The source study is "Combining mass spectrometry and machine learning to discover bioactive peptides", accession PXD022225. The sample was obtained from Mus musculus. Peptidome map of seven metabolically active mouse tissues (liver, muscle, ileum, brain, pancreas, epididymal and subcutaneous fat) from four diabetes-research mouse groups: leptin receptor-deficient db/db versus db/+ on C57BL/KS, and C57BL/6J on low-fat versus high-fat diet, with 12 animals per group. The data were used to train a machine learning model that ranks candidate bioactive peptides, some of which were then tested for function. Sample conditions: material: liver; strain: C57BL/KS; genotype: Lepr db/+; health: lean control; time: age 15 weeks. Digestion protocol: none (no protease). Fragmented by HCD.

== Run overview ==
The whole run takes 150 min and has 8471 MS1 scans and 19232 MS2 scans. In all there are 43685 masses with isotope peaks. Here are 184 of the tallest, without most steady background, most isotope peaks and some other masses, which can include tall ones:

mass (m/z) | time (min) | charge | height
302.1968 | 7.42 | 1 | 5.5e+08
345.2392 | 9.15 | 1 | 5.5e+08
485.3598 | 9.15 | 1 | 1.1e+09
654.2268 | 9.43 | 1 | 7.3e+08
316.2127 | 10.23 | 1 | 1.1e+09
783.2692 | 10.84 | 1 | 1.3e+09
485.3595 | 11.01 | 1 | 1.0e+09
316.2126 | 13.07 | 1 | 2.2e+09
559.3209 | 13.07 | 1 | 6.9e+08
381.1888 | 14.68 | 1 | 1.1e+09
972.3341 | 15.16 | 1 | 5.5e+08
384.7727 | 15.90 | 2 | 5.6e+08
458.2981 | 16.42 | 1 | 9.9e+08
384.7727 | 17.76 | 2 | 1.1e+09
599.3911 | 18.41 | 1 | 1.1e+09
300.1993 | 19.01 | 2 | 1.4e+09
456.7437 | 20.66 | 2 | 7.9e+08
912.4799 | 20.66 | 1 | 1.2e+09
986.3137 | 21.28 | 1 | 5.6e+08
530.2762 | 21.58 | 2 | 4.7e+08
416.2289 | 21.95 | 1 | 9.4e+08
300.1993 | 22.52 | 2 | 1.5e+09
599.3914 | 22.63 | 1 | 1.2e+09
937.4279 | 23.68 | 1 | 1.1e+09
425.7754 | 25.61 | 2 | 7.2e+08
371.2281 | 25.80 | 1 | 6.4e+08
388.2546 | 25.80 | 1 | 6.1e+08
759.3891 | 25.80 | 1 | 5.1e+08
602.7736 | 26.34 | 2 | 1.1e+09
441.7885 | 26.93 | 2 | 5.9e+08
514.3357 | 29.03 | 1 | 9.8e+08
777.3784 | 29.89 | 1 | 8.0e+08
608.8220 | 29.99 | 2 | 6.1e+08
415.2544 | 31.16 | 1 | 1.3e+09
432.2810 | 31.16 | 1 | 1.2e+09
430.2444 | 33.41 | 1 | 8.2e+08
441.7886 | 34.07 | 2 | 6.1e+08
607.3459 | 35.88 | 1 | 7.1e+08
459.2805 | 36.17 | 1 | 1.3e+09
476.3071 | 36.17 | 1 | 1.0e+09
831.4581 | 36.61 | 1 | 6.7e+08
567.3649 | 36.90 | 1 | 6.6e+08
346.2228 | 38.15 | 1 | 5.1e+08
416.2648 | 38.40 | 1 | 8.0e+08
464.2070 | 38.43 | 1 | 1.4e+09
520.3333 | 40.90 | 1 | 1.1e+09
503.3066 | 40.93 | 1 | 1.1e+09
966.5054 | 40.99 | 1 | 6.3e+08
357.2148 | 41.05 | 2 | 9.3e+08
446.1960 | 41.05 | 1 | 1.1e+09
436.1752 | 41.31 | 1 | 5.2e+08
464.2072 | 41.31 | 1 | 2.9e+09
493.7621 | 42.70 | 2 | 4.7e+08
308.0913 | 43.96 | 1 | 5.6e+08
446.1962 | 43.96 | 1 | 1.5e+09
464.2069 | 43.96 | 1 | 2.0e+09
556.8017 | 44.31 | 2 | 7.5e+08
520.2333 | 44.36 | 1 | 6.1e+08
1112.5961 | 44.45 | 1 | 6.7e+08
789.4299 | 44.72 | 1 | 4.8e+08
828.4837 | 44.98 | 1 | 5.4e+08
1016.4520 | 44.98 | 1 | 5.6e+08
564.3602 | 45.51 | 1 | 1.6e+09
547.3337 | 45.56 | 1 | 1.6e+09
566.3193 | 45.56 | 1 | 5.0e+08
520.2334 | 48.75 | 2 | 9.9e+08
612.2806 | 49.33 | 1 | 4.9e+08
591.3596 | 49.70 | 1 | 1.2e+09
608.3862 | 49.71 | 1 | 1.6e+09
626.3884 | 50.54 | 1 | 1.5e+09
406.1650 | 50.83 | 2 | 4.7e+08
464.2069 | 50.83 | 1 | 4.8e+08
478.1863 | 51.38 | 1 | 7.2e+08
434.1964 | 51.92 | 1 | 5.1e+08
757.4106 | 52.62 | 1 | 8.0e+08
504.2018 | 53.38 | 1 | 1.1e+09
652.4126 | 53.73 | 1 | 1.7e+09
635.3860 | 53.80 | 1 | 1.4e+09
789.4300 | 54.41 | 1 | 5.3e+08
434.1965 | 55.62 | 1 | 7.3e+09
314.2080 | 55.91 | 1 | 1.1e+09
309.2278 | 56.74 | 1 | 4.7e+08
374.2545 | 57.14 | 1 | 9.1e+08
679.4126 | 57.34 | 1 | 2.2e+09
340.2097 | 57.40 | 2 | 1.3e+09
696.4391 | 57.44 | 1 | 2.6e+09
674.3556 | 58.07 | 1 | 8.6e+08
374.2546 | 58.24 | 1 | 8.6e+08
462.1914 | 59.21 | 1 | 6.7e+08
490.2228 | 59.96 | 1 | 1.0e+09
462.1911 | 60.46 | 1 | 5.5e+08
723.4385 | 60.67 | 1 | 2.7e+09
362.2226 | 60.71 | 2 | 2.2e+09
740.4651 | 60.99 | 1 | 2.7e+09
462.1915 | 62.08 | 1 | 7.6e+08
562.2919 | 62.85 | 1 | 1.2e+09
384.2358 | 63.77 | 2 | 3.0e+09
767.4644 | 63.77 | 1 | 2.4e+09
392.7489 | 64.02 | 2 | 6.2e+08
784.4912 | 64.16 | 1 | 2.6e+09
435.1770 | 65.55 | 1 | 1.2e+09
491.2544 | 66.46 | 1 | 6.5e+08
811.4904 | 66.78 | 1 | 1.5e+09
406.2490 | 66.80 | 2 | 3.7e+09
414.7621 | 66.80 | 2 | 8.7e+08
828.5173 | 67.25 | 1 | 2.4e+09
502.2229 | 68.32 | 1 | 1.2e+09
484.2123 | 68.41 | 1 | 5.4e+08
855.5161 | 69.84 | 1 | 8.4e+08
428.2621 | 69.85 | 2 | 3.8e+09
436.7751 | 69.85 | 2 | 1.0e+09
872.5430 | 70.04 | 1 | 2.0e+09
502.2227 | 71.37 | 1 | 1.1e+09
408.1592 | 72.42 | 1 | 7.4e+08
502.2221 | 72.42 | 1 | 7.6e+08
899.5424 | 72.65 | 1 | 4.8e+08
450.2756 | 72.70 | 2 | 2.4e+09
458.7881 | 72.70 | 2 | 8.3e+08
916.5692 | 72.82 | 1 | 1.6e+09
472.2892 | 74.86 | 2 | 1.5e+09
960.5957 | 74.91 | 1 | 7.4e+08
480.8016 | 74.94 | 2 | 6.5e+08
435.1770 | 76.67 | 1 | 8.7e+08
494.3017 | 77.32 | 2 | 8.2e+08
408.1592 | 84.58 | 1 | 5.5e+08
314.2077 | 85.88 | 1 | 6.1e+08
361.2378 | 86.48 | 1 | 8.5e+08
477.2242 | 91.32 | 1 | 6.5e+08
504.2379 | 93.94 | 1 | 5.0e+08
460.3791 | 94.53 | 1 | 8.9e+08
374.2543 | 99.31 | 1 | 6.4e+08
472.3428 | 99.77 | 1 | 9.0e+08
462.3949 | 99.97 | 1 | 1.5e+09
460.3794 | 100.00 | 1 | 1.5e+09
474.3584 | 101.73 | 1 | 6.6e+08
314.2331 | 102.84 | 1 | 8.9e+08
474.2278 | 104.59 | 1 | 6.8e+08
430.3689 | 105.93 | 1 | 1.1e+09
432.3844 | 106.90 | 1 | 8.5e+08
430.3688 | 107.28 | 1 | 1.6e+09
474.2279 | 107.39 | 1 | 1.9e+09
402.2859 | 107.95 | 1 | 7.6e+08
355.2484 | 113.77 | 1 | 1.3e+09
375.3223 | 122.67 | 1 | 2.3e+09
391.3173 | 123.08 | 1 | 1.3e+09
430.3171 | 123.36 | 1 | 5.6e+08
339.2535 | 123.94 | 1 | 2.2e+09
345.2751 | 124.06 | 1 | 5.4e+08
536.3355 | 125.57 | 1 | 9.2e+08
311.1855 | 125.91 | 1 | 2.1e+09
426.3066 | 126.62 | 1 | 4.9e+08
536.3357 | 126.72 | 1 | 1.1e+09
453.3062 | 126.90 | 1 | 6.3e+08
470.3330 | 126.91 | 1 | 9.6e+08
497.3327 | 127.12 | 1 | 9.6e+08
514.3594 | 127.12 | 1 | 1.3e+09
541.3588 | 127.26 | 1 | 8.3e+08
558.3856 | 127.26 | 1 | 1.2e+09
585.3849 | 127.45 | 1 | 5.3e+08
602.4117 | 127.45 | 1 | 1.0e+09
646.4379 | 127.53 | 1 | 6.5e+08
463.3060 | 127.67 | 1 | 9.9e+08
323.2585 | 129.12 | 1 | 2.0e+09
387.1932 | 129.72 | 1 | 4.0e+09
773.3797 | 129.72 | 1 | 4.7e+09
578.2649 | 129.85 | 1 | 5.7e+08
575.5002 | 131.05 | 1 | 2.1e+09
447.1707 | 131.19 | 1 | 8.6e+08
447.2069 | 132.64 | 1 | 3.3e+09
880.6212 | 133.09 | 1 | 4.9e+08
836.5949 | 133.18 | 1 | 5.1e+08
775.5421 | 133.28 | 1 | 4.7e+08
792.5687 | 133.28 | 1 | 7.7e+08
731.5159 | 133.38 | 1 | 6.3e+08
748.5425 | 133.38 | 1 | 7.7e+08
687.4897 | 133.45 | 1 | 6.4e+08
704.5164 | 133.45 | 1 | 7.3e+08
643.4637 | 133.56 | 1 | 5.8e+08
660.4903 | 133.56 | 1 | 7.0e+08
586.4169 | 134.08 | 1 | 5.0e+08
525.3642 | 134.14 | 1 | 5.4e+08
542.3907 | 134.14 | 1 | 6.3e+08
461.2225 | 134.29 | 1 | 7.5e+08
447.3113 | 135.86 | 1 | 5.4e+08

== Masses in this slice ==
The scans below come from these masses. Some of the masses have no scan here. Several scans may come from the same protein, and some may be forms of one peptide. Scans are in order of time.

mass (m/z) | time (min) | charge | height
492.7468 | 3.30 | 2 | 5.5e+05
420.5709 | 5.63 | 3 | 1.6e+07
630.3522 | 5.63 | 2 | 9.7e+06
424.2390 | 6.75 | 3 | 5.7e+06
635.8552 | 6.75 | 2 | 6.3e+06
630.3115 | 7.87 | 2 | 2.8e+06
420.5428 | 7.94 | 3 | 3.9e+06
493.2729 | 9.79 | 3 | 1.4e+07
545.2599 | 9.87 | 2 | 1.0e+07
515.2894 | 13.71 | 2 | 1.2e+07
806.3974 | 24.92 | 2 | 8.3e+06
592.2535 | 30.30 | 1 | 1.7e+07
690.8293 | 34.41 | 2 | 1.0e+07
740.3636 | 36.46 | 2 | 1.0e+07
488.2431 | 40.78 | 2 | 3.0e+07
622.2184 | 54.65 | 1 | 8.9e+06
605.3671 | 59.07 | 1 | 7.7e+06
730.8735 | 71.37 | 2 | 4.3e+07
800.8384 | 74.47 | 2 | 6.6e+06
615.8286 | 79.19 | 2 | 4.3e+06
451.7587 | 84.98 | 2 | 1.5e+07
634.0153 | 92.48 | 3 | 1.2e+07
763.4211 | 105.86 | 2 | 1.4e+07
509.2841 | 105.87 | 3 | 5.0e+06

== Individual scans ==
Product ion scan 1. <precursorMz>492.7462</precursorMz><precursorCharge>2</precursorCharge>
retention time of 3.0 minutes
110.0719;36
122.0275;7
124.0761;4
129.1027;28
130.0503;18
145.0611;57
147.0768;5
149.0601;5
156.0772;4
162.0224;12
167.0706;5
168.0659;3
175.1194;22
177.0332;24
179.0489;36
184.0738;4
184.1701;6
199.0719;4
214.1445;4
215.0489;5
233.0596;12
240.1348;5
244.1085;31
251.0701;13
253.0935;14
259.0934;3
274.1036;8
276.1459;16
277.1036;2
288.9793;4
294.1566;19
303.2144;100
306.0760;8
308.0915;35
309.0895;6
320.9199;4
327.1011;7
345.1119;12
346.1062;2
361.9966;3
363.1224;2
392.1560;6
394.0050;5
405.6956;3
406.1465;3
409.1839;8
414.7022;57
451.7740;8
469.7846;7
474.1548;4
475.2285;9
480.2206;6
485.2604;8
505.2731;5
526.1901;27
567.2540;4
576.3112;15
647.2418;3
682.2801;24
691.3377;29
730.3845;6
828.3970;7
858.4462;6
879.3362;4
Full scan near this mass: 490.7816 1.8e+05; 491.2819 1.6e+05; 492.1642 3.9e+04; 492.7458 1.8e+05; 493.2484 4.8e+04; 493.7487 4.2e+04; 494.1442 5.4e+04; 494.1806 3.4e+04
What it could be:
#1 GVHDASDKR [99%]
From: Tartrate-resistant acid phosphatase type 5 (Acp5, Q05117)
Labelled peaks: y(1) = 175.1194 | y(2) = 303.2144 | y(4) = 505.2731 | y(5) = 576.3112 | y(6) = 691.3377 | y(7) = 828.3970 | y(7)²⁺ = 414.7022 | b(3) = 294.1566 | b(4) = 409.1839 | b(5) = 480.2206 | b(6) = 567.2540 | b(7) = 682.2801 | b(8)²⁺ = 405.6956 | b(3)-H2O = 276.1459 | a(2) = 129.1027 | int HD = 253.0935 | int DAS = 274.1036 | immonium H = 110.0719

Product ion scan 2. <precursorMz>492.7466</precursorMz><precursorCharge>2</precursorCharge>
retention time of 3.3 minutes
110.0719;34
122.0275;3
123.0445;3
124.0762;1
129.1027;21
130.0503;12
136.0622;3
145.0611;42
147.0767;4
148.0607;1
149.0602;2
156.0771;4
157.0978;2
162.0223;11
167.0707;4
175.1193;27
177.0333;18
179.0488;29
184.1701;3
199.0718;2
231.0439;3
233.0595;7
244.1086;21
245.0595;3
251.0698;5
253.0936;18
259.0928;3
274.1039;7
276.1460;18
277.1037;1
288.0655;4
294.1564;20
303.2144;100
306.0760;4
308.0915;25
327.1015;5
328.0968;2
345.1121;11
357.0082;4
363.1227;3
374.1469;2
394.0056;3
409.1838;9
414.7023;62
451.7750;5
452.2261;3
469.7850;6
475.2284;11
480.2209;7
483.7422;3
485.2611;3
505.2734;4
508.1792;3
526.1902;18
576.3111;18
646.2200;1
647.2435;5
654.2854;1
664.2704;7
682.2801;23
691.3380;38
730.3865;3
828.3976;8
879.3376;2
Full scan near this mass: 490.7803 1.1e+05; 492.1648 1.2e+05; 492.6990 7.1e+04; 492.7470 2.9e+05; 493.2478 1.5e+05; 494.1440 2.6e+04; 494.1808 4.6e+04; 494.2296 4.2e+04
Same precursor as scan 1 and at about the same time. The peaks in common include that scan's b(7), y(1), y(2), y(4), y(5), y(6), y(7) and y(7)²⁺.
What it could be:
#1 GVHDASDKR [99%]
From: Tartrate-resistant acid phosphatase type 5 (Acp5, Q05117)
Labelled peaks: y(1) = 175.1193 | y(2) = 303.2144 | y(4) = 505.2734 | y(5) = 576.3111 | y(6) = 691.3380 | y(7) = 828.3976 | y(7)²⁺ = 414.7023 | b(2) = 157.0978 | b(3) = 294.1564 | b(4) = 409.1838 | b(5) = 480.2209 | b(7) = 682.2801 | b(3)-H2O = 276.1460 | b(7)-H2O = 664.2704 | a(2) = 129.1027 | a(5) = 452.2261 | a(7) = 654.2854 | precursor-H2O²⁺ = 483.7422 | int HD = 253.0936 | int DAS = 274.1039 | immonium H = 110.0719

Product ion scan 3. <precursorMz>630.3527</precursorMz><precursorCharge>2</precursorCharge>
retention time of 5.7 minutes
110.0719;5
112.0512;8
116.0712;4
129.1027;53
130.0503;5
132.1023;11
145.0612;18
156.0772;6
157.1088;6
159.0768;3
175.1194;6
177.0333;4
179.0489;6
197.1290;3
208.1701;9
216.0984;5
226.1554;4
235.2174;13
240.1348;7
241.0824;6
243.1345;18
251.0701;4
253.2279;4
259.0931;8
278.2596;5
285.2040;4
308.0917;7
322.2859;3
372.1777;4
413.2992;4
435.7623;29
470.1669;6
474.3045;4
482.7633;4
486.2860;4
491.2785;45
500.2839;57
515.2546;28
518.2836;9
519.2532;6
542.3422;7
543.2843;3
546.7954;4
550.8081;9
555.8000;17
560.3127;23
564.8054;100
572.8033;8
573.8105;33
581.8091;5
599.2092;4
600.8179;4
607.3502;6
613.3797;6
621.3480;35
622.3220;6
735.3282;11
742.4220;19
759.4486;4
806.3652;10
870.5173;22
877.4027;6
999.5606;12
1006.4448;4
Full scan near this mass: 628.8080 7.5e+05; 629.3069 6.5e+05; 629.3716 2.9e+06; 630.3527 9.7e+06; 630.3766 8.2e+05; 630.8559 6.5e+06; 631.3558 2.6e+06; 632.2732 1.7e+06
What it could be:
#1 RKKEAEKEEL [99%]
From: Endoplasmic reticulum resident protein 29 (Erp29, P57759)
Labelled peaks: y(1) = 132.1023 | y(4) = 518.2836 | b(2) = 285.2040 | b(3) = 413.2992 | b(4) = 542.3422 | b(5) = 613.3797 | b(6) = 742.4220 | b(7) = 870.5173 | b(7)²⁺ = 435.7623 | b(8) = 999.5606 | b(8)²⁺ = 500.2839 | b(9)²⁺ = 564.8054 | y(2)-H2O = 243.1345 | y(3)-H2O = 372.1777 | b(8)-H2O²⁺ = 491.2785 | b(9)-H2O²⁺ = 555.8000 | precursor-H2O²⁺ = 621.3480 | int EE-H2O = 241.0824 | int EE = 259.0931

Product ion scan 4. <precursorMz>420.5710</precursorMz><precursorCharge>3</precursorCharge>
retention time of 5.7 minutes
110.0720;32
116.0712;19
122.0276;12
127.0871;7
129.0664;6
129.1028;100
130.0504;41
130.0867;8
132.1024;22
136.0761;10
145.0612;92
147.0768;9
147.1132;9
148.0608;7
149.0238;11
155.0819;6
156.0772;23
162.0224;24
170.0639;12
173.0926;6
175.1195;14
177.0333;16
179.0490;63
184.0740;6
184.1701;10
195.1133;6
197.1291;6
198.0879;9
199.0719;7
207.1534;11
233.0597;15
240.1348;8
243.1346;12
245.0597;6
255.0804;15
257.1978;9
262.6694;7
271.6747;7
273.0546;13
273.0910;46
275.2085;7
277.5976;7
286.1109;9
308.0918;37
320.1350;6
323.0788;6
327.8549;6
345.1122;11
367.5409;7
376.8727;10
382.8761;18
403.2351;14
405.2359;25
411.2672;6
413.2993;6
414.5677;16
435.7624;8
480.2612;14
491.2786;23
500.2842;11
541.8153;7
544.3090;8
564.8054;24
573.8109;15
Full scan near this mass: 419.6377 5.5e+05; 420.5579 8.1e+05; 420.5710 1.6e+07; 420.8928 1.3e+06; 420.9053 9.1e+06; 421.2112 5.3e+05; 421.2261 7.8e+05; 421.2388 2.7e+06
The same neutral mass and time as scan 3, whose b(3), b(7)²⁺, b(8)²⁺ and b(9)²⁺ recur. So it is probably the same peptide, although on its own this scan gives no match.
What it could be: none found

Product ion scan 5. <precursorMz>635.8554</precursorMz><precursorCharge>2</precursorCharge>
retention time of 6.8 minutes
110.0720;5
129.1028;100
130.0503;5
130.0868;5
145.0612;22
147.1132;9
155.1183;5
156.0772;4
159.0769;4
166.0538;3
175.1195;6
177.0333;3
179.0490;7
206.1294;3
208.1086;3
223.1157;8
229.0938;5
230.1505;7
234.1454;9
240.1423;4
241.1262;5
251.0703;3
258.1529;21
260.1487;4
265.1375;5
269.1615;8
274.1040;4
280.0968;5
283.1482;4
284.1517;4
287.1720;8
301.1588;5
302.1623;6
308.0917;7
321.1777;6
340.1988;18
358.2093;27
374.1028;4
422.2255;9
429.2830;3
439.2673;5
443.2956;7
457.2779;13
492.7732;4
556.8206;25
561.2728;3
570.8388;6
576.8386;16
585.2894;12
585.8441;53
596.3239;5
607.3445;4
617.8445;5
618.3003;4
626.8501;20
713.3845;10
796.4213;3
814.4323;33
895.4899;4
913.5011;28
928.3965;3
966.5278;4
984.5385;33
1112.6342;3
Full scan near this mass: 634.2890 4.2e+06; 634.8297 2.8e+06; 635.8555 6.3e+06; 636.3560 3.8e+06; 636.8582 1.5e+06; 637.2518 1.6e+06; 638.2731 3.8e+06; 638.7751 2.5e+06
What it could be:
#1 GTKAVTKYTSSK [99%]
From: Histone H2B type 1-C/E/G (H2bc4, Q6ZWY9) (or a close relative)
Labelled peaks: y(1) = 147.1132 | y(2) = 234.1454 | y(3) = 321.1777 | y(4) = 422.2255 | y(5) = 585.2894 | y(6) = 713.3845 | y(7) = 814.4323 | y(8) = 913.5011 | y(9) = 984.5385 | y(9)²⁺ = 492.7732 | y(10) = 1112.6342 | y(10)²⁺ = 556.8206 | y(11)²⁺ = 607.3445 | b(2) = 159.0769 | b(3) = 287.1720 | b(4) = 358.2093 | b(5) = 457.2779 | y(1)-H2O = 129.1028 | y(1)-NH3 = 130.0868 | y(7)-H2O = 796.4213 | y(8)-H2O = 895.4899 | y(9)-H2O = 966.5278 | b(3)-H2O = 269.1615 | b(4)-H2O = 340.1988 | b(5)-H2O = 439.2673 | a(5) = 429.2830 | precursor-H2O²⁺ = 626.8501 | int TK = 230.1505

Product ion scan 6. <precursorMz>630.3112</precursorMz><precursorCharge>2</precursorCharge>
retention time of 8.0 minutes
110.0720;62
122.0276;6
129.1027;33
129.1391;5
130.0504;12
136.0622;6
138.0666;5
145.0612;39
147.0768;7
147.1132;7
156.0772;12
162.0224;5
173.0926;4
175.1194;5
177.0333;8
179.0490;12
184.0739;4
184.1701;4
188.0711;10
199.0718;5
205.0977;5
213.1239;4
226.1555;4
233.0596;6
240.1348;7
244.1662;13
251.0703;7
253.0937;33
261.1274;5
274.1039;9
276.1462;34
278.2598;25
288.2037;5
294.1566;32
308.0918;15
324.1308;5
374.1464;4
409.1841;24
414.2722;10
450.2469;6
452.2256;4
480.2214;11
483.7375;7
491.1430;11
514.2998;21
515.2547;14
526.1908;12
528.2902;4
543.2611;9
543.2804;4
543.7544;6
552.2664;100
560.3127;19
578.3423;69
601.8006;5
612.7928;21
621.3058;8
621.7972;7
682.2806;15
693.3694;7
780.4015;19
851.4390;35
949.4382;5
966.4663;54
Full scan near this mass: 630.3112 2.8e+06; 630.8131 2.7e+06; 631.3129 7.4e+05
Relative to scan 2, this peptide measures about 275.13 Da heavier. Shared peaks include that scan's b(3), b(4), b(5) and b(7). Moved by the same mass, divided by the ion's charge: that scan's y(1) to 450.2469 (y(3) here), y(2) to 578.3423 (y(4) here), y(4) to 780.4015 (y(6) here), y(5) to 851.4390 (y(7) here), y(7)²⁺ to 552.2664 (y(9)²⁺ here).
What it could be:
#1 GVHDASDKRFQ [99%]
From: Tartrate-resistant acid phosphatase type 5 (Acp5, Q05117)
Labelled peaks: y(1) = 147.0768 | y(3) = 450.2469 | y(4) = 578.3423 | y(5) = 693.3694 | y(6) = 780.4015 | y(7) = 851.4390 | y(9)²⁺ = 552.2664 | y(10)²⁺ = 601.8006 | b(3) = 294.1566 | b(4) = 409.1841 | b(5) = 480.2214 | b(7) = 682.2806 | b(9)²⁺ = 483.7375 | y(1)-NH3 = 130.0504 | y(9)-H2O²⁺ = 543.2611 | y(9)-NH3²⁺ = 543.7544 | b(3)-H2O = 276.1462 | a(2) = 129.1027 | a(5) = 452.2256 | precursor-H2O²⁺ = 621.3058 | precursor-NH3²⁺ = 621.7972 | int HD = 253.0937 | int DAS = 274.1039 | int HDA = 324.1308 | immonium H = 110.0720

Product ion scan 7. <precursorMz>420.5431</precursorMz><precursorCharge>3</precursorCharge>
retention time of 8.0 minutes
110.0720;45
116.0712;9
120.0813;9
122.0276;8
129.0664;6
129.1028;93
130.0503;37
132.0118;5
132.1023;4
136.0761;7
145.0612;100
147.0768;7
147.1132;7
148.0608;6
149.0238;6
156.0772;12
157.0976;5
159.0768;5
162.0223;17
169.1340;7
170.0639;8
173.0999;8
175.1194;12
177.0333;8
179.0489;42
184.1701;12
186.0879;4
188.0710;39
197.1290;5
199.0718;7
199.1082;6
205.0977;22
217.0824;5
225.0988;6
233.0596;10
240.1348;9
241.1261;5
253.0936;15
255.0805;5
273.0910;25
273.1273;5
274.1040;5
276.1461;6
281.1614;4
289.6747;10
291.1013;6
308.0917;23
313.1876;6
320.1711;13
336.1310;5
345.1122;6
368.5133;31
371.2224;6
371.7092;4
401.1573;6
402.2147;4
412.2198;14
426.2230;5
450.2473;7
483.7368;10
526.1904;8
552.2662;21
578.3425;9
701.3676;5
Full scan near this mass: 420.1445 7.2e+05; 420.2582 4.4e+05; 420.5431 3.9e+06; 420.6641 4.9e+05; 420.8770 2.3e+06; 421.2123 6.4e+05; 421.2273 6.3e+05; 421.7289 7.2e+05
Same neutral mass as scan 6, in a different charge state and at about the same time. The peaks in common include that scan's y(1), y(3), y(4) and y(9)²⁺.
What it could be:
#1 GVHDASDKRFQ [99%]
From: Tartrate-resistant acid phosphatase type 5 (Acp5, Q05117)
Labelled peaks: y(1) = 147.0768 | y(3) = 450.2473 | y(4) = 578.3425 | y(4)²⁺ = 289.6747 | y(7)²⁺ = 426.2230 | y(9)²⁺ = 552.2662 | y(9)³⁺ = 368.5133 | b(2) = 157.0976 | b(4)²⁺ = 205.0977 | y(1)-H2O = 129.0664 | y(1)-NH3 = 130.0503 | y(4)-NH3²⁺ = 281.1614 | b(3)-H2O = 276.1461 | a(2) = 129.1028 | int DAS = 274.1040 | immonium H = 110.0720 | immonium F = 120.0813

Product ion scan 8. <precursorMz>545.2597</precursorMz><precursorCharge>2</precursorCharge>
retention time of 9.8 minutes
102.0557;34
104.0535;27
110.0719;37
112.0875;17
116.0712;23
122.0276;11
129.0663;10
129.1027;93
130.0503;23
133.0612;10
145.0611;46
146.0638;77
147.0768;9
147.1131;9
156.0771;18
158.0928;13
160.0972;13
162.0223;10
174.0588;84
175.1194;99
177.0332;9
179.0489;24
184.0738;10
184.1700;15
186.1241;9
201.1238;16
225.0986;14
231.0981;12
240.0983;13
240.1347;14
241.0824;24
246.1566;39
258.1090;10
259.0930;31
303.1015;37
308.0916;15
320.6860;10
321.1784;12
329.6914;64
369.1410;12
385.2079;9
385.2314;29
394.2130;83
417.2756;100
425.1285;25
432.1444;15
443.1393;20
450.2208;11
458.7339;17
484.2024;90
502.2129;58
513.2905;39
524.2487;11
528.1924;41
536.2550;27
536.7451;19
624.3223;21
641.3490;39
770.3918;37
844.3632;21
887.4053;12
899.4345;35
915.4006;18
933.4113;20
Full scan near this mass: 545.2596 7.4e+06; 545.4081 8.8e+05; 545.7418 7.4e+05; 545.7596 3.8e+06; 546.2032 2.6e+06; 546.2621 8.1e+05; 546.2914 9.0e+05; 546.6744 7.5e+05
What it could be:
#1 (ac)-MEEQQRAR [99%]
From: CKLF-like MARVEL transmembrane domain-containing protein 8 (Cmtm8, Q9CZR4)
Labelled peaks: y(1) = 175.1194 | y(2) = 246.1566 | y(5)²⁺ = 329.6914 | y(6)²⁺ = 394.2130 | y(7)²⁺ = 458.7339 | b(1) = 174.0588 | b(2) = 303.1015 | b(3) = 432.1444 | b(6) = 844.3632 | b(7) = 915.4006 | y(1)-NH3 = 158.0928 | y(3)-NH3 = 385.2314 | y(4)-NH3 = 513.2905 | y(5)-NH3 = 641.3490 | y(5)-NH3²⁺ = 321.1784 | y(6)-NH3 = 770.3918 | y(6)-H2O²⁺ = 385.2079 | y(7)-NH3 = 899.4345 | y(7)-NH3²⁺ = 450.2208 | a(1) = 146.0638 | a(7) = 887.4053 | precursor-H2O²⁺ = 536.2550 | precursor-NH3²⁺ = 536.7451 | int EE-CO = 231.0981 | int EQ-H2O = 240.0983 | int EE-H2O = 241.0824 | int EQ = 258.1090 | int EE = 259.0930 | immonium E = 102.0557 | immonium M = 104.0535 | immonium R-NH3 = 112.0875

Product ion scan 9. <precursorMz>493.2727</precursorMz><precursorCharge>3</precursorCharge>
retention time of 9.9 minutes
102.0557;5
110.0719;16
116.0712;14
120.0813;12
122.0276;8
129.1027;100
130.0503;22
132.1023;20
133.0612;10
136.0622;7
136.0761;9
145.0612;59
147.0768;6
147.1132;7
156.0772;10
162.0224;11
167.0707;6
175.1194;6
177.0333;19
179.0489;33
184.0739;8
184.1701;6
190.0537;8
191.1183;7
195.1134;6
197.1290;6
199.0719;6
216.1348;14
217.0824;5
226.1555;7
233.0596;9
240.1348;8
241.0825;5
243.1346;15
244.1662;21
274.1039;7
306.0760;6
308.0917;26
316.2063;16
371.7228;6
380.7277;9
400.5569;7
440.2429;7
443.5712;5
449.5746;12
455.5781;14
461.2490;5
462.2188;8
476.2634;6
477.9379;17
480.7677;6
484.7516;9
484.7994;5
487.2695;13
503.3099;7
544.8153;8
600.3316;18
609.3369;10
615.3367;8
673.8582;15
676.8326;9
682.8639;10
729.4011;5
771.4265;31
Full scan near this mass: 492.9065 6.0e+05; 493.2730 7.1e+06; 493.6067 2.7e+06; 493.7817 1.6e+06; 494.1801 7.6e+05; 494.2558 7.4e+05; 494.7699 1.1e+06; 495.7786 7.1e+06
Against scan 3, the neutral mass is about 218.11 Da heavier. Shared peaks include that scan's y(1). Moved by the same mass, divided by the ion's charge: that scan's b(2) to 503.3099 (b(4) here), b(7)²⁺ to 544.8153 (b(9)²⁺ here), b(8)²⁺ to 609.3369 (b(10)²⁺ here), b(9)²⁺ to 673.8582 (b(11)²⁺ here).
What it could be:
#1 AFRKKEAEKEEL [99%]
From: Endoplasmic reticulum resident protein 29 (Erp29, P57759)
Labelled peaks: y(1) = 132.1023 | b(4) = 503.3099 | b(5)²⁺ = 316.2063 | b(6)²⁺ = 380.7277 | b(8)²⁺ = 480.7677 | b(9)²⁺ = 544.8153 | b(10)²⁺ = 609.3369 | b(11)²⁺ = 673.8582 | y(2)-H2O = 243.1346 | b(6)-H2O²⁺ = 371.7228 | b(10)-H2O²⁺ = 600.3316 | a(2) = 191.1183 | precursor-H2O³⁺ = 487.2695 | immonium E = 102.0557 | immonium F = 120.0813

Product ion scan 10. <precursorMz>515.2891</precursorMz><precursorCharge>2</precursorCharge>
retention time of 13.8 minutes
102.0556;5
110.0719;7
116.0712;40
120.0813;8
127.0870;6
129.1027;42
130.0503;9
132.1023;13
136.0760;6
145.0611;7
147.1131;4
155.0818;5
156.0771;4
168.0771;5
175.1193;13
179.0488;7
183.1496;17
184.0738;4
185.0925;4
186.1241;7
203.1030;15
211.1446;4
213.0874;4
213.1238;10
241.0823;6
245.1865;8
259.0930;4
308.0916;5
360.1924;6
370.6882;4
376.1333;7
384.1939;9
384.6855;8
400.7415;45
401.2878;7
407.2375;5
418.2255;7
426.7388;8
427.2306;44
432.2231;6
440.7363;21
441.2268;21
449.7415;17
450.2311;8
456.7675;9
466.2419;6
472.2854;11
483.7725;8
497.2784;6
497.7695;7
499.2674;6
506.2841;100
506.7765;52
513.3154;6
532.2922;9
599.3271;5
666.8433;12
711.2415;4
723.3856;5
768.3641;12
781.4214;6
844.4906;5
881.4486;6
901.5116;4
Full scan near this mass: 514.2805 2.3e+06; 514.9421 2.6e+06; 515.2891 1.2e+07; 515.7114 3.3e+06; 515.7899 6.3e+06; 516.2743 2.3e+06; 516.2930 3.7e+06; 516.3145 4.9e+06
What it could be:
#1 QGQLSRDIL [50%]
#2 anything else [50%]
From: Serine/threonine-protein kinase/endoribonuclease IRE2 (Ern2, Q9Z2E3), if the peptide is right
Labelled peaks: y(1) = 132.1023 | y(2) = 245.1865 | y(7) = 844.4906 | y(8) = 901.5116 | b(4) = 427.2306 | b(8)²⁺ = 449.7415 | b(2)-H2O = 168.0771 | b(7)-NH3 = 768.3641 | b(7)-H2O²⁺ = 384.1939 | b(7)-NH3²⁺ = 384.6855 | b(8)-NH3 = 881.4486 | b(8)-H2O²⁺ = 440.7363 | b(8)-NH3²⁺ = 441.2268 | precursor-H2O²⁺ = 506.2841 | precursor-NH3²⁺ = 506.7765

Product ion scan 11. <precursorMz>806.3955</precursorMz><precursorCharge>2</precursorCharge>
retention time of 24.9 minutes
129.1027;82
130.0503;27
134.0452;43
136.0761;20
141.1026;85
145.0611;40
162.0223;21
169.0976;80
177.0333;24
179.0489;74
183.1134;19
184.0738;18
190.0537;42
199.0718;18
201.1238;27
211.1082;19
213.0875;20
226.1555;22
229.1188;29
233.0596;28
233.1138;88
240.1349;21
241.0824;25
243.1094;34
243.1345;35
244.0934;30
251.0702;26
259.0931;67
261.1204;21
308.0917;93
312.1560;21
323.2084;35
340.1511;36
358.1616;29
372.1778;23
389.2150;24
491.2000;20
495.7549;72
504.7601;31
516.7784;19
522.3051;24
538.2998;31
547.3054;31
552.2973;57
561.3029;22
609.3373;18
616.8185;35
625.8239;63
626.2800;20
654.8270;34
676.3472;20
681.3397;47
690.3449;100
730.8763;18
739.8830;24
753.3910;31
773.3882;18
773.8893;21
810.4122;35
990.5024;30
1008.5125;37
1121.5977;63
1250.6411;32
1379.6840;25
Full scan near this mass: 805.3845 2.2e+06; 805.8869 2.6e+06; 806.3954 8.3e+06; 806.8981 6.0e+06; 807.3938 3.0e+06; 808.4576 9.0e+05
What it could be:
#1 APPKGASGSGPTIEEVD [99%]
From: Heat shock 70 kDa protein 1B (Hspa1b, P17879)
Labelled peaks: y(1) = 134.0452 | y(2) = 233.1138 | y(4) = 491.2000 | b(2) = 169.0976 | b(6) = 522.3051 | b(7) = 609.3373 | b(9) = 753.3910 | b(10) = 810.4122 | b(12) = 1008.5125 | b(12)²⁺ = 504.7601 | b(13) = 1121.5977 | b(13)²⁺ = 561.3029 | b(14) = 1250.6411 | b(14)²⁺ = 625.8239 | b(15) = 1379.6840 | b(15)²⁺ = 690.3449 | b(16)²⁺ = 739.8830 | b(12)-H2O = 990.5024 | b(12)-H2O²⁺ = 495.7549 | b(13)-H2O²⁺ = 552.2973 | b(14)-H2O²⁺ = 616.8185 | b(15)-H2O²⁺ = 681.3397 | b(16)-H2O²⁺ = 730.8763 | a(2) = 141.1026 | int SG = 145.0611 | int EV-CO = 201.1238 | int EV-H2O = 211.1082 | int PK = 226.1555 | int EV = 229.1188 | int EE-H2O = 241.0824 | int IE = 243.1345 | int EE = 259.0931 | int PPK = 323.2084 | int EEV-H2O = 340.1511 | int EEV = 358.1616 | int IEE = 372.1778 | int PPKGAS = 538.2998

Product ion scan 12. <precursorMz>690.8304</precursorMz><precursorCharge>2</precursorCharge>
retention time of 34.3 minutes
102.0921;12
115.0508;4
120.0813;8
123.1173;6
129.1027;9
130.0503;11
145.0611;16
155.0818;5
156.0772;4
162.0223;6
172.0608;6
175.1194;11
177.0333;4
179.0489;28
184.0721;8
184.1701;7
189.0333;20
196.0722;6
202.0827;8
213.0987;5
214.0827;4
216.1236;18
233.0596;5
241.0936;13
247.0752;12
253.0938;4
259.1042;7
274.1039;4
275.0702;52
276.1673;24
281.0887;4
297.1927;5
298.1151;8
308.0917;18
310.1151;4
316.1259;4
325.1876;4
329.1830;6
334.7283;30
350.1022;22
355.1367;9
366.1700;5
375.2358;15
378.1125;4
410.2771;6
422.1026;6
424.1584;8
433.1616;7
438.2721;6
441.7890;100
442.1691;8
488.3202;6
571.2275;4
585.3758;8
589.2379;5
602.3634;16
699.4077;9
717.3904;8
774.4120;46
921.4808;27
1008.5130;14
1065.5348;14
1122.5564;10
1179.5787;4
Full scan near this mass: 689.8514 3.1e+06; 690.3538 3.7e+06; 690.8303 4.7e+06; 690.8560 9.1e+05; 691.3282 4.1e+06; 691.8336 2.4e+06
What it could be:
#1 GGSGGGSFGDNLVTR [99%]
From: Prelamin-A/C (Lmna, P48678)
Labelled peaks: y(1) = 175.1194 | y(2) = 276.1673 | y(3) = 375.2358 | y(4) = 488.3202 | y(5) = 602.3634 | y(6) = 717.3904 | y(7) = 774.4120 | y(8) = 921.4808 | y(9) = 1008.5130 | y(10) = 1065.5348 | y(11) = 1122.5564 | y(12) = 1179.5787 | b(2) = 115.0508 | b(3) = 202.0827 | b(4) = 259.1042 | b(5) = 316.1259 | b(3)-H2O = 184.0721 | b(4)-H2O = 241.0936 | b(5)-H2O = 298.1151 | b(6)-H2O = 355.1367 | b(7)-H2O = 442.1691 | b(8)-H2O = 589.2379 | immonium F = 120.0813

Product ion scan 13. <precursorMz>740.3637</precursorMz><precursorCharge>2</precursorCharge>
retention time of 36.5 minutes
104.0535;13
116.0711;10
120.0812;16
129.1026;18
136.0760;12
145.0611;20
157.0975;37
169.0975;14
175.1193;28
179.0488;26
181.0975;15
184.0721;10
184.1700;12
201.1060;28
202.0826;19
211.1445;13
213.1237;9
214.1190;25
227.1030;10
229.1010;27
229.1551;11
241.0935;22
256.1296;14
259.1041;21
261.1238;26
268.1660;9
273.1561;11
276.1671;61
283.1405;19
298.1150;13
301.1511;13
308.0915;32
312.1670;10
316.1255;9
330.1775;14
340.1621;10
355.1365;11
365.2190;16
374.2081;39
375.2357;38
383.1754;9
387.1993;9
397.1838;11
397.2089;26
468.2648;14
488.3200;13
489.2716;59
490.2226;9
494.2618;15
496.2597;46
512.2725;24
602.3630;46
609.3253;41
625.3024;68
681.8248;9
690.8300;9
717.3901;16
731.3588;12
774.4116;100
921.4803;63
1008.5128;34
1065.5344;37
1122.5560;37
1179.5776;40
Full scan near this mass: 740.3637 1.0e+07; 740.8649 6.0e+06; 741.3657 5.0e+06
Relative to scan 12, this peptide measures about 99.07 Da heavier. The peaks in common include that scan's y(5), y(6), y(7), y(8), y(9), y(10), y(11) and y(12). Moved by the same mass: that scan's b(2) to 214.1190 (b(3) here), b(3) to 301.1511 (b(4) here).
What it could be:
#1 VGGSGGGSFGDNLVTR [99%]
From: Prelamin-A/C (Lmna, P48678)
Labelled peaks: y(1) = 175.1193 | y(2) = 276.1671 | y(3) = 375.2357 | y(4) = 488.3200 | y(5) = 602.3630 | y(6) = 717.3901 | y(7) = 774.4116 | y(8) = 921.4803 | y(9) = 1008.5128 | y(10) = 1065.5344 | y(11) = 1122.5560 | y(12) = 1179.5776 | y(15)²⁺ = 690.8300 | b(2) = 157.0975 | b(3) = 214.1190 | b(4) = 301.1511 | y(15)-H2O²⁺ = 681.8248 | b(4)-H2O = 283.1405 | b(5)-H2O = 340.1621 | b(6)-H2O = 397.1838 | a(2) = 129.1026 | a(4) = 273.1561 | precursor-H2O²⁺ = 731.3588 | int GS = 145.0611 | int GGS-H2O = 184.0721 | int GGS = 202.0826 | int GGSG = 259.1041 | immonium F = 120.0812

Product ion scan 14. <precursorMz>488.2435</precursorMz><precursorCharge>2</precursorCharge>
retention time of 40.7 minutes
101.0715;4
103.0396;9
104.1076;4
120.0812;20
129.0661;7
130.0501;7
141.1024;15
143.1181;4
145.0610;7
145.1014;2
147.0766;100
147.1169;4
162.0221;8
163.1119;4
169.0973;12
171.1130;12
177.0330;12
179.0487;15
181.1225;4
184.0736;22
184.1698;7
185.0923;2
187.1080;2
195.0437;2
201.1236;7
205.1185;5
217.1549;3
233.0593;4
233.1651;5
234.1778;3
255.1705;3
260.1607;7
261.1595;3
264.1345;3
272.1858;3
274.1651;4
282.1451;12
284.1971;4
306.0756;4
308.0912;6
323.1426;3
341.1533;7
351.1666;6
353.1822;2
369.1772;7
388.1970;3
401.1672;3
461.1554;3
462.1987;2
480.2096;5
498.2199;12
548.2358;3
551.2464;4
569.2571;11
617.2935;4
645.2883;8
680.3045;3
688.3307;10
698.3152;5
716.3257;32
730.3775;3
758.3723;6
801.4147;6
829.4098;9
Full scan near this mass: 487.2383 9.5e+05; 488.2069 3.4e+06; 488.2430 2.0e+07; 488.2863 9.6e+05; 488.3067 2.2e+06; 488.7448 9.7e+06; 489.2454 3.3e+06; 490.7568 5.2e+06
What it could be:
#1 APPSSEFIGA [99%]
From: Epidermal growth factor receptor (Egfr, Q01279)
Labelled peaks: y(2) = 147.0766 | y(3) = 260.1607 | b(2) = 169.0973 | b(4) = 353.1822 | b(6) = 569.2571 | b(7) = 716.3257 | b(8) = 829.4098 | y(2)-H2O = 129.0661 | b(6)-H2O = 551.2464 | b(7)-H2O = 698.3152 | a(2) = 141.1024 | a(7) = 688.3307 | a(8) = 801.4147 | int IG-CO = 143.1181 | int IG = 171.1130 | int PS = 185.0923 | int FI-CO = 233.1651 | int FI = 261.1595 | int PPS-H2O = 264.1345 | int PPS = 282.1451 | int PPSS = 369.1772 | int PSSE = 401.1672 | int PPSSE = 498.2199 | int PSSEF = 548.2358 | int PPSSEF = 645.2883 | immonium F = 120.0812

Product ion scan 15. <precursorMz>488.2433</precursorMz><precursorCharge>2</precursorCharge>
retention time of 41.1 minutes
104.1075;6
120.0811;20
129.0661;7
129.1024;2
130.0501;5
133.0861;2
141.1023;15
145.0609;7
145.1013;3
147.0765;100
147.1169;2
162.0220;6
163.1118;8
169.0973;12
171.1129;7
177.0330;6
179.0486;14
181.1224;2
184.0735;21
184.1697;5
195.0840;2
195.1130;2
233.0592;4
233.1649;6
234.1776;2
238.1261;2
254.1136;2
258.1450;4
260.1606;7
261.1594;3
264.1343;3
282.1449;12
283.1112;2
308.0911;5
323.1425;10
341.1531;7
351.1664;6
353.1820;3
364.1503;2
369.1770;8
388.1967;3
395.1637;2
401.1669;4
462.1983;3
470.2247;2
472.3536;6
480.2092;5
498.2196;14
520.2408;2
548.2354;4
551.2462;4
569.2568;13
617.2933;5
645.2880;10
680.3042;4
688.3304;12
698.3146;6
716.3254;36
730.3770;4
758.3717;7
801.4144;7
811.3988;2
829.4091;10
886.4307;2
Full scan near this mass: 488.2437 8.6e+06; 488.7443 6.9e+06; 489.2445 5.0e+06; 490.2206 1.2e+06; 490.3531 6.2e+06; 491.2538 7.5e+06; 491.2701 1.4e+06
Same precursor as scan 14 and at about the same time. Shared peaks include that scan's b(2), b(4), b(6), b(7), b(8), y(2) and y(3).
What it could be:
#1 APPSSEFIGA [99%]
From: Epidermal growth factor receptor (Egfr, Q01279)
Labelled peaks: y(2) = 147.0765 | y(3) = 260.1606 | b(2) = 169.0973 | b(4) = 353.1820 | b(6) = 569.2568 | b(7) = 716.3254 | b(8) = 829.4091 | b(9) = 886.4307 | y(2)-H2O = 129.0661 | b(6)-H2O = 551.2462 | b(7)-H2O = 698.3146 | b(8)-H2O = 811.3988 | a(2) = 141.1023 | a(7) = 688.3304 | a(8) = 801.4144 | int IG = 171.1129 | int PP = 195.1130 | int FI-CO = 233.1649 | int FI = 261.1594 | int PPS-H2O = 264.1343 | int PPS = 282.1449 | int SEF = 364.1503 | int PPSS = 369.1770 | int PSSE = 401.1669 | int PPSSE = 498.2196 | int PSSEF = 548.2354 | int PPSSEF = 645.2880 | immonium F = 120.0811

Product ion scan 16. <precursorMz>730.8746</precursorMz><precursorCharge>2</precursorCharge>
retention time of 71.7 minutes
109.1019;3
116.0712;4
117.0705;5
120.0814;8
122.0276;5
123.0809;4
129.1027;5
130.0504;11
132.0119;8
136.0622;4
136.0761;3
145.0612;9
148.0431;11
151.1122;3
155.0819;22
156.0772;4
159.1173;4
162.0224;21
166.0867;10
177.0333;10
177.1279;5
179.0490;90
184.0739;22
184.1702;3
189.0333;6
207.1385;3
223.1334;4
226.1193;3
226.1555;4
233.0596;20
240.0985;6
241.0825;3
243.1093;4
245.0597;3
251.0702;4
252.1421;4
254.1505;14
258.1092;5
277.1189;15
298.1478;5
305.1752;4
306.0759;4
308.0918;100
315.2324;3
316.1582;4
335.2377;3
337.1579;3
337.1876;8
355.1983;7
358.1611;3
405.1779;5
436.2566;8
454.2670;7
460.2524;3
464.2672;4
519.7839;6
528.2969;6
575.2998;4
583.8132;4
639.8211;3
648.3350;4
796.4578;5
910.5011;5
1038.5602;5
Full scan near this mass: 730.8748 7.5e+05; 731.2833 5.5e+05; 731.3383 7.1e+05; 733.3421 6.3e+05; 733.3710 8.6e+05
What it could be:
#1 PGVTVKDVNQQEF [99%]
From: Small ribosomal subunit protein eS19 (Rps19, Q9CZX8)
Labelled peaks: y(1) = 166.0867 | b(2) = 155.0819 | b(3) = 254.1505 | b(4) = 355.1983 | b(5) = 454.2670 | b(8) = 796.4578 | b(9) = 910.5011 | b(10) = 1038.5602 | b(10)²⁺ = 519.7839 | b(11)²⁺ = 583.8132 | b(12)²⁺ = 648.3350 | y(2)-H2O = 277.1189 | y(3)-H2O = 405.1779 | b(4)-H2O = 337.1876 | b(5)-H2O = 436.2566 | b(11)-NH3²⁺ = 575.2998 | b(12)-NH3²⁺ = 639.8211 | a(3) = 226.1555 | immonium F = 120.0814

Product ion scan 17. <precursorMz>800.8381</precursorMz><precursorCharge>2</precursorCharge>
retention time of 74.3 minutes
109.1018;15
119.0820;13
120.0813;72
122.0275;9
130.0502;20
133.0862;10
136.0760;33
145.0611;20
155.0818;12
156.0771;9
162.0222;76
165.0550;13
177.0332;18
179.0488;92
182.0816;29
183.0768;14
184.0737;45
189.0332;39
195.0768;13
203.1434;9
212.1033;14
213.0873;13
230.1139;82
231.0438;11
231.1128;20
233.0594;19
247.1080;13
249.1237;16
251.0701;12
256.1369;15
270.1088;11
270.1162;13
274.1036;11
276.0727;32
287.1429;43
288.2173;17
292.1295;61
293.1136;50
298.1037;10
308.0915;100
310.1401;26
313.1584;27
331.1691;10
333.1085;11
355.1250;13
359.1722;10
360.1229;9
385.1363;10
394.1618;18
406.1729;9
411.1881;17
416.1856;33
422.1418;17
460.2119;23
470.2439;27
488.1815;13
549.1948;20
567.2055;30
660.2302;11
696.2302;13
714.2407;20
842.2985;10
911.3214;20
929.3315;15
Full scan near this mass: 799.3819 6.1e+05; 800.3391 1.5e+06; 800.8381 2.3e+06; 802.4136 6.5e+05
What it could be: none found

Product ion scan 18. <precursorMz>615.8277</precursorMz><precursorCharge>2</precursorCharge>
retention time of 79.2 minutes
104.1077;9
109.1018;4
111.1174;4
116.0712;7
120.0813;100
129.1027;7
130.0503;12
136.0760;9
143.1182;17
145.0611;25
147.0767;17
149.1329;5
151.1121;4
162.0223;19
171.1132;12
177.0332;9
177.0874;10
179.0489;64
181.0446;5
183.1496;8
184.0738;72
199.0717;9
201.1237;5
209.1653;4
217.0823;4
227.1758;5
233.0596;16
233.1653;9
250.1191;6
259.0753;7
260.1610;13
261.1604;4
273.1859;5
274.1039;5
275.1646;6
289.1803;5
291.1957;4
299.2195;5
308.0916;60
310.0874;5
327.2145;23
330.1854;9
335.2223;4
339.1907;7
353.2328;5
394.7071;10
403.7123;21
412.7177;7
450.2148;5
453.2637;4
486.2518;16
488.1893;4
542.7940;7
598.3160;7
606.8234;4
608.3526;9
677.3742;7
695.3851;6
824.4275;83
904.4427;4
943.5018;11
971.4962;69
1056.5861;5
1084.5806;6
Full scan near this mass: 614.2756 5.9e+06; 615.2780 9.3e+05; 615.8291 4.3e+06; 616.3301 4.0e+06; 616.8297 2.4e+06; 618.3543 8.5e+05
Compared with scan 14, the neutral mass is about 255.17 Da heavier. Shared peaks include scan 14's y(2) and y(3). Shifted by that mass: that scan's b(4) to 608.3526 (b(6) here), b(6) to 824.4275 (b(8) here), b(7) to 971.4962 (b(9) here), b(8) to 1084.5806 (b(10) here).
What it could be:
#1 RVAPPSSEFIGA [95%]
From: Epidermal growth factor receptor (Egfr, Q01279)
Labelled peaks: y(2) = 147.0767 | y(3) = 260.1610 | y(9) = 904.4427 | b(3) = 327.2145 | b(6) = 608.3526 | b(7) = 695.3851 | b(8) = 824.4275 | b(8)²⁺ = 412.7177 | b(9) = 971.4962 | b(9)²⁺ = 486.2518 | b(10) = 1084.5806 | b(10)²⁺ = 542.7940 | b(7)-H2O = 677.3742 | b(7)-H2O²⁺ = 339.1907 | b(8)-H2O²⁺ = 403.7123 | a(3) = 299.2195 | a(9) = 943.5018 | a(10) = 1056.5861 | precursor-H2O²⁺ = 606.8234 | int VA-CO = 143.1182 | int VA = 171.1132 | int SE-H2O = 199.0717 | int SE = 217.0823 | int FI-CO = 233.1653 | int FI = 261.1604 | immonium F = 120.0813

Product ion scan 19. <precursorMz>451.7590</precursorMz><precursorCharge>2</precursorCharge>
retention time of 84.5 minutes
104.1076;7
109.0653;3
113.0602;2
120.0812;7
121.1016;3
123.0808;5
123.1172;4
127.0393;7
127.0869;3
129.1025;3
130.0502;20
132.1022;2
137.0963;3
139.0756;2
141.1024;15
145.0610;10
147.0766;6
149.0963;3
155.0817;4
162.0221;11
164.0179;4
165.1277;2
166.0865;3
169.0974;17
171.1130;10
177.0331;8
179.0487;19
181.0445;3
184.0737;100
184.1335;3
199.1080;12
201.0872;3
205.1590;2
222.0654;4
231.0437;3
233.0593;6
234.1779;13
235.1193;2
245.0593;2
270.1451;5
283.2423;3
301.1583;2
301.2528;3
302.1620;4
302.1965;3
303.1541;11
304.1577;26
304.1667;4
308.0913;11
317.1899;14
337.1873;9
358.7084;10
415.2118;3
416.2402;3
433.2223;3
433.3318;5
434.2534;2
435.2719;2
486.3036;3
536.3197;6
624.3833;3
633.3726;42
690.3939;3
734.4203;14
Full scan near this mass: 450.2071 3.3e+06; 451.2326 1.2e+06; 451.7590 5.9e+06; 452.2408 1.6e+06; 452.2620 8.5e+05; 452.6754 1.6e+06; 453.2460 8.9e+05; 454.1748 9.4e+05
What it could be:
#1 APTPTLRF [99%]
From: Tartrate-resistant acid phosphatase type 5 (Acp5, Q05117)
Labelled peaks: y(1) = 166.0865 | y(3) = 435.2719 | y(4) = 536.3197 | y(5) = 633.3726 | y(5)²⁺ = 317.1899 | y(6) = 734.4203 | y(7)²⁺ = 416.2402 | b(2) = 169.0974 | b(3) = 270.1451 | y(6)-H2O²⁺ = 358.7084 | a(2) = 141.1024 | immonium F = 120.0812

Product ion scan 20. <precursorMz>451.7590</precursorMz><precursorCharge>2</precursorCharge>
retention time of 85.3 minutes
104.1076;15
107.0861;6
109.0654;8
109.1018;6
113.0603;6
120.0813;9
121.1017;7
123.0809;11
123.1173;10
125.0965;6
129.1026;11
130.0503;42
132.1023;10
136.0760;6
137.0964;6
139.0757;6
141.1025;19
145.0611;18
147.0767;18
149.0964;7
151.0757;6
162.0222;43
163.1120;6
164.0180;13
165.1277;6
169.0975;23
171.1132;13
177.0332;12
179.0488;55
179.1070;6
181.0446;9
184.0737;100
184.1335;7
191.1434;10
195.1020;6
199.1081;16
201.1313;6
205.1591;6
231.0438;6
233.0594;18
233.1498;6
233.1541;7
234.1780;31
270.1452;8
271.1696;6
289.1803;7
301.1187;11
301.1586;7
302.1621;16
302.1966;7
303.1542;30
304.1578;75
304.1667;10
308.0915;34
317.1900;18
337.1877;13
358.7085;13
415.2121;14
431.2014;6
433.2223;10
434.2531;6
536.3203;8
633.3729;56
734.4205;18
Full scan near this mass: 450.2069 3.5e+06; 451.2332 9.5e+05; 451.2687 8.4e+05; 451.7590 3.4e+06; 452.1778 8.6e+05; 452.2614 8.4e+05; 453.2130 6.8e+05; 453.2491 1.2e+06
Same precursor as scan 19. The peaks in common include scan 19's b(2), b(3), y(4), y(5), y(5)²⁺ and y(6).
What it could be:
#1 APTPTLRF [85%]
#2 anything else [15%]
From: Tartrate-resistant acid phosphatase type 5 (Acp5, Q05117)
Labelled peaks: y(4) = 536.3203 | y(5) = 633.3729 | y(5)²⁺ = 317.1900 | y(6) = 734.4205 | b(2) = 169.0975 | b(3) = 270.1452 | y(6)-H2O²⁺ = 358.7085 | a(2) = 141.1025 | immonium F = 120.0813

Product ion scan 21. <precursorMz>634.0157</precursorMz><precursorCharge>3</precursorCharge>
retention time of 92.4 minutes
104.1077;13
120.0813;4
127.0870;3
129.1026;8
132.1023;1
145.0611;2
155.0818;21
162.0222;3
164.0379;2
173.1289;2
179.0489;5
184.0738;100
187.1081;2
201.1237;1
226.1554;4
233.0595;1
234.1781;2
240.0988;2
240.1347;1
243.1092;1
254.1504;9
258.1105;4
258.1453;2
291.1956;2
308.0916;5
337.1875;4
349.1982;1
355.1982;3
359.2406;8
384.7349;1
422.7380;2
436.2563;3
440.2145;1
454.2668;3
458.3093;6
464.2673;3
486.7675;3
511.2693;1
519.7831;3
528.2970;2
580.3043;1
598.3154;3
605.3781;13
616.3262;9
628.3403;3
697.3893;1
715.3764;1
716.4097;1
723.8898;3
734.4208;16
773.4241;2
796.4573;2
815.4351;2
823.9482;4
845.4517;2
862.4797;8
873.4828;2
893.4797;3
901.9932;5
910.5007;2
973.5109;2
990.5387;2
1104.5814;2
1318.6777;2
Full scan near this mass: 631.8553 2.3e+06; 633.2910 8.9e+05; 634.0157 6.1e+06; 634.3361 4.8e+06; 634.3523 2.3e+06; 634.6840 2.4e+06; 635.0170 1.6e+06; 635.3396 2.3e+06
Relative to scan 16, the neutral mass is about 439.29 Da heavier. Recurring here: that scan's b(2), b(3), b(4), b(5), b(8), b(9) and b(10)²⁺. Shifted by that mass: scan 16's y(1) to 605.3781 (y(5) here).
What it could be:
#1 PGVTVKDVNQQEFVRAL [99%]
From: Small ribosomal subunit protein eS19 (Rps19, Q9CZX8)
Labelled peaks: y(1) = 132.1023 | y(3) = 359.2406 | y(4) = 458.3093 | y(5) = 605.3781 | y(6) = 734.4208 | y(7) = 862.4797 | y(8) = 990.5387 | y(9) = 1104.5814 | y(11) = 1318.6777 | y(12)²⁺ = 723.8898 | y(13)²⁺ = 773.4241 | y(14)²⁺ = 823.9482 | y(15)²⁺ = 873.4828 | y(16)²⁺ = 901.9932 | b(2) = 155.0818 | b(3) = 254.1504 | b(4) = 355.1982 | b(5) = 454.2668 | b(7) = 697.3893 | b(7)²⁺ = 349.1982 | b(8) = 796.4573 | b(9) = 910.5007 | b(10)²⁺ = 519.7831 | y(6)-H2O = 716.4097 | y(7)-NH3 = 845.4517 | y(7)-H2O²⁺ = 422.7380 | y(8)-NH3 = 973.5109 | y(8)-H2O²⁺ = 486.7675 | y(12)-NH3²⁺ = 715.3764 | y(14)-NH3²⁺ = 815.4351 | b(4)-H2O = 337.1875 | b(5)-H2O = 436.2563 | b(9)-NH3 = 893.4797 | b(10)-NH3²⁺ = 511.2693 | a(2) = 127.0870 | a(3) = 226.1554 | precursor-NH3³⁺ = 628.3403 | int VT-CO = 173.1289 | int VT = 201.1237 | int QE-H2O = 240.0988 | int GVT-H2O = 240.1347 | int NQ = 243.1092 | int QE = 258.1105 | int GVT = 258.1453 | immonium F = 120.0813

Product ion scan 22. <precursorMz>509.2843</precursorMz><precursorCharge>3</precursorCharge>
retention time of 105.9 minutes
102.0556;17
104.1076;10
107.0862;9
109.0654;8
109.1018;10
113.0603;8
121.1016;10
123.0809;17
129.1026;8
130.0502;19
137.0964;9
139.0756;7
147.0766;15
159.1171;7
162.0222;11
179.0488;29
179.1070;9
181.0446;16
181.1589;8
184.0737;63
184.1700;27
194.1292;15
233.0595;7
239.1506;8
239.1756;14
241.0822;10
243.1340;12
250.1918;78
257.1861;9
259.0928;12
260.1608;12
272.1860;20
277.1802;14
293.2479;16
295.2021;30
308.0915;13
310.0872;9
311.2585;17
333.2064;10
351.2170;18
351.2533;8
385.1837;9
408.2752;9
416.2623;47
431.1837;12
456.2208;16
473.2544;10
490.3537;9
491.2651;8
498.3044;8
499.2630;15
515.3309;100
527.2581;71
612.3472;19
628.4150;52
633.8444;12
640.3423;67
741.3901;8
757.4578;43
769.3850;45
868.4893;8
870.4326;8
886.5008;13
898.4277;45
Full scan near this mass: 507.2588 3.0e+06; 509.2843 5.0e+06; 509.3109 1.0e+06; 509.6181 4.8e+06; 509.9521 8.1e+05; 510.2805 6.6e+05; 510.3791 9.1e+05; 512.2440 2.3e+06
What it could be:
#1 (ac)-ADRAALEELVRLQ [99%]
From: Histidine--tRNA ligase, cytoplasmic (Hars1, Q61035)
Labelled peaks: y(1) = 147.0766 | y(2) = 260.1608 | y(3) = 416.2623 | y(4) = 515.3309 | y(5) = 628.4150 | y(6) = 757.4578 | y(7) = 886.5008 | b(3) = 385.1837 | b(4) = 456.2208 | b(5) = 527.2581 | b(6) = 640.3423 | b(7) = 769.3850 | b(8) = 898.4277 | b(11)²⁺ = 633.8444 | y(1)-NH3 = 130.0502 | y(2)-NH3 = 243.1340 | y(4)-NH3 = 498.3044 | y(7)-H2O = 868.4893 | a(5) = 499.2630 | a(6) = 612.3472 | a(7) = 741.3901 | a(8) = 870.4326 | int EE-H2O = 241.0822 | int EE = 259.0928 | immonium E = 102.0556

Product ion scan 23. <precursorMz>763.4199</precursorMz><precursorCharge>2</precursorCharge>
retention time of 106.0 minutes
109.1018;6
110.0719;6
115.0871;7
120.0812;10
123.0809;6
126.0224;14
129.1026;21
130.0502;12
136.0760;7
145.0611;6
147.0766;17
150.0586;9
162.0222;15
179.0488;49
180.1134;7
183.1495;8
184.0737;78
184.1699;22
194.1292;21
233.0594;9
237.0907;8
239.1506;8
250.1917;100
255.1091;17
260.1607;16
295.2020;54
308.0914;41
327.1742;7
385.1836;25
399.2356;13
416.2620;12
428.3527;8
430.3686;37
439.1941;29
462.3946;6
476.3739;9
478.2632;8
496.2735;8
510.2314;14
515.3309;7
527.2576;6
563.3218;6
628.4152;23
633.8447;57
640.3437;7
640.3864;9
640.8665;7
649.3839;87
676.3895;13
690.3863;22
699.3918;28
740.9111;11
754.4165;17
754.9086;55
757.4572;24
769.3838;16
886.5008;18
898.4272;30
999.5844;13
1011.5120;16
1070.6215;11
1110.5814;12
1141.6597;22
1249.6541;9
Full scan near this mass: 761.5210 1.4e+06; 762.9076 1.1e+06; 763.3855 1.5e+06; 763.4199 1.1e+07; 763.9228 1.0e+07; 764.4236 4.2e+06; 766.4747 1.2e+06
The same neutral mass as scan 22, at another charge and at about the same time. Recurring here: scan 22's b(11)²⁺, y(1), y(2), y(3), y(4), y(5), y(6) and y(7).
What it could be:
#1 (ac)-ADRAALEELVRLQ [99%]
From: Histidine--tRNA ligase, cytoplasmic (Hars1, Q61035)
Labelled peaks: y(1) = 147.0766 | y(2) = 260.1607 | y(3) = 416.2620 | y(4) = 515.3309 | y(5) = 628.4152 | y(6) = 757.4572 | y(7) = 886.5008 | y(8) = 999.5844 | y(9) = 1070.6215 | y(10) = 1141.6597 | y(11)²⁺ = 649.3839 | b(3) = 385.1836 | b(5) = 527.2576 | b(6) = 640.3437 | b(7) = 769.3838 | b(8) = 898.4272 | b(9) = 1011.5120 | b(10) = 1110.5814 | b(11)²⁺ = 633.8447 | b(12)²⁺ = 690.3863 | y(1)-NH3 = 130.0502 | y(3)-NH3 = 399.2356 | y(11)-NH3²⁺ = 640.8665 | b(4)-NH3 = 439.1941 | b(5)-NH3 = 510.2314 | b(11)-NH3 = 1249.6541 | precursor-H2O²⁺ = 754.4165 | precursor-NH3²⁺ = 754.9086

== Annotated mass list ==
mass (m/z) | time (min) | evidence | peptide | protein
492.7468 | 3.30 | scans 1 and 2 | GVHDASDKR | Acp5
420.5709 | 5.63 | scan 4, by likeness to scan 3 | RKKEAEKEEL | Erp29
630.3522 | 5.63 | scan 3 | RKKEAEKEEL | Erp29
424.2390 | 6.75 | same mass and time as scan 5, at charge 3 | GTKAVTKYTSSK | H2bc4 (or a close relative)
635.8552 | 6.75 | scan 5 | GTKAVTKYTSSK | H2bc4 (or a close relative)
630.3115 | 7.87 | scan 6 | GVHDASDKRFQ | Acp5
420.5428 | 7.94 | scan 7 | GVHDASDKRFQ | Acp5
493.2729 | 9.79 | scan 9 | AFRKKEAEKEEL | Erp29
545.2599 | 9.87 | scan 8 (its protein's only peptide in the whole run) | (ac)-MEEQQRAR | Cmtm8 (rests on one peptide)
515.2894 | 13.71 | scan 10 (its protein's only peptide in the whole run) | QGQLSRDIL (uncertain) | Ern2, if the peptide is right (rests on one peptide)
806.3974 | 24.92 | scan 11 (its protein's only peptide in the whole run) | APPKGASGSGPTIEEVD | Hspa1b (rests on one peptide)
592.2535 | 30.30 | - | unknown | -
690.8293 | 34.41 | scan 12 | GGSGGGSFGDNLVTR | Lmna
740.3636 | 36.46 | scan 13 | VGGSGGGSFGDNLVTR | Lmna
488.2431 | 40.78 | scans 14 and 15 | APPSSEFIGA | Egfr
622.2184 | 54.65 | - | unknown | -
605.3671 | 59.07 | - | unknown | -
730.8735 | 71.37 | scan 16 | PGVTVKDVNQQEF | Rps19
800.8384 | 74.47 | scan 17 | unknown | -
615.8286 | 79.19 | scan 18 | RVAPPSSEFIGA | Egfr
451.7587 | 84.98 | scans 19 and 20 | APTPTLRF | Acp5
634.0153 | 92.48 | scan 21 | PGVTVKDVNQQEFVRAL | Rps19
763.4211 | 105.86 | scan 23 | (ac)-ADRAALEELVRLQ | Hars1
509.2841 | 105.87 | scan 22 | (ac)-ADRAALEELVRLQ | Hars1

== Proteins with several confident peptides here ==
- Scans 1, 2, 6, 7, 19 and 20: 3 peptides of Tartrate-resistant acid phosphatase type 5 (Acp5, Q05117). These scans cover residues 23-30 and 79-89 of its 327 residues.
- Scans 3 and 9: 2 peptides of Endoplasmic reticulum resident protein 29 (Erp29, P57759). These scans cover residues 251-262 of its 262 residues.
- Scans 12 and 13: 2 peptides of Prelamin-A/C (Lmna, P48678). These scans cover residues 630-645 of its 665 residues.
- Scans 14, 15 and 18: 2 peptides of Epidermal growth factor receptor (Egfr, Q01279). These scans cover residues 1199-1210 of its 1210 residues.
- Scans 16 and 21: 2 peptides of Small ribosomal subunit protein eS19 (Rps19, Q9CZX8). These scans cover residues 2-18 of its 145 residues.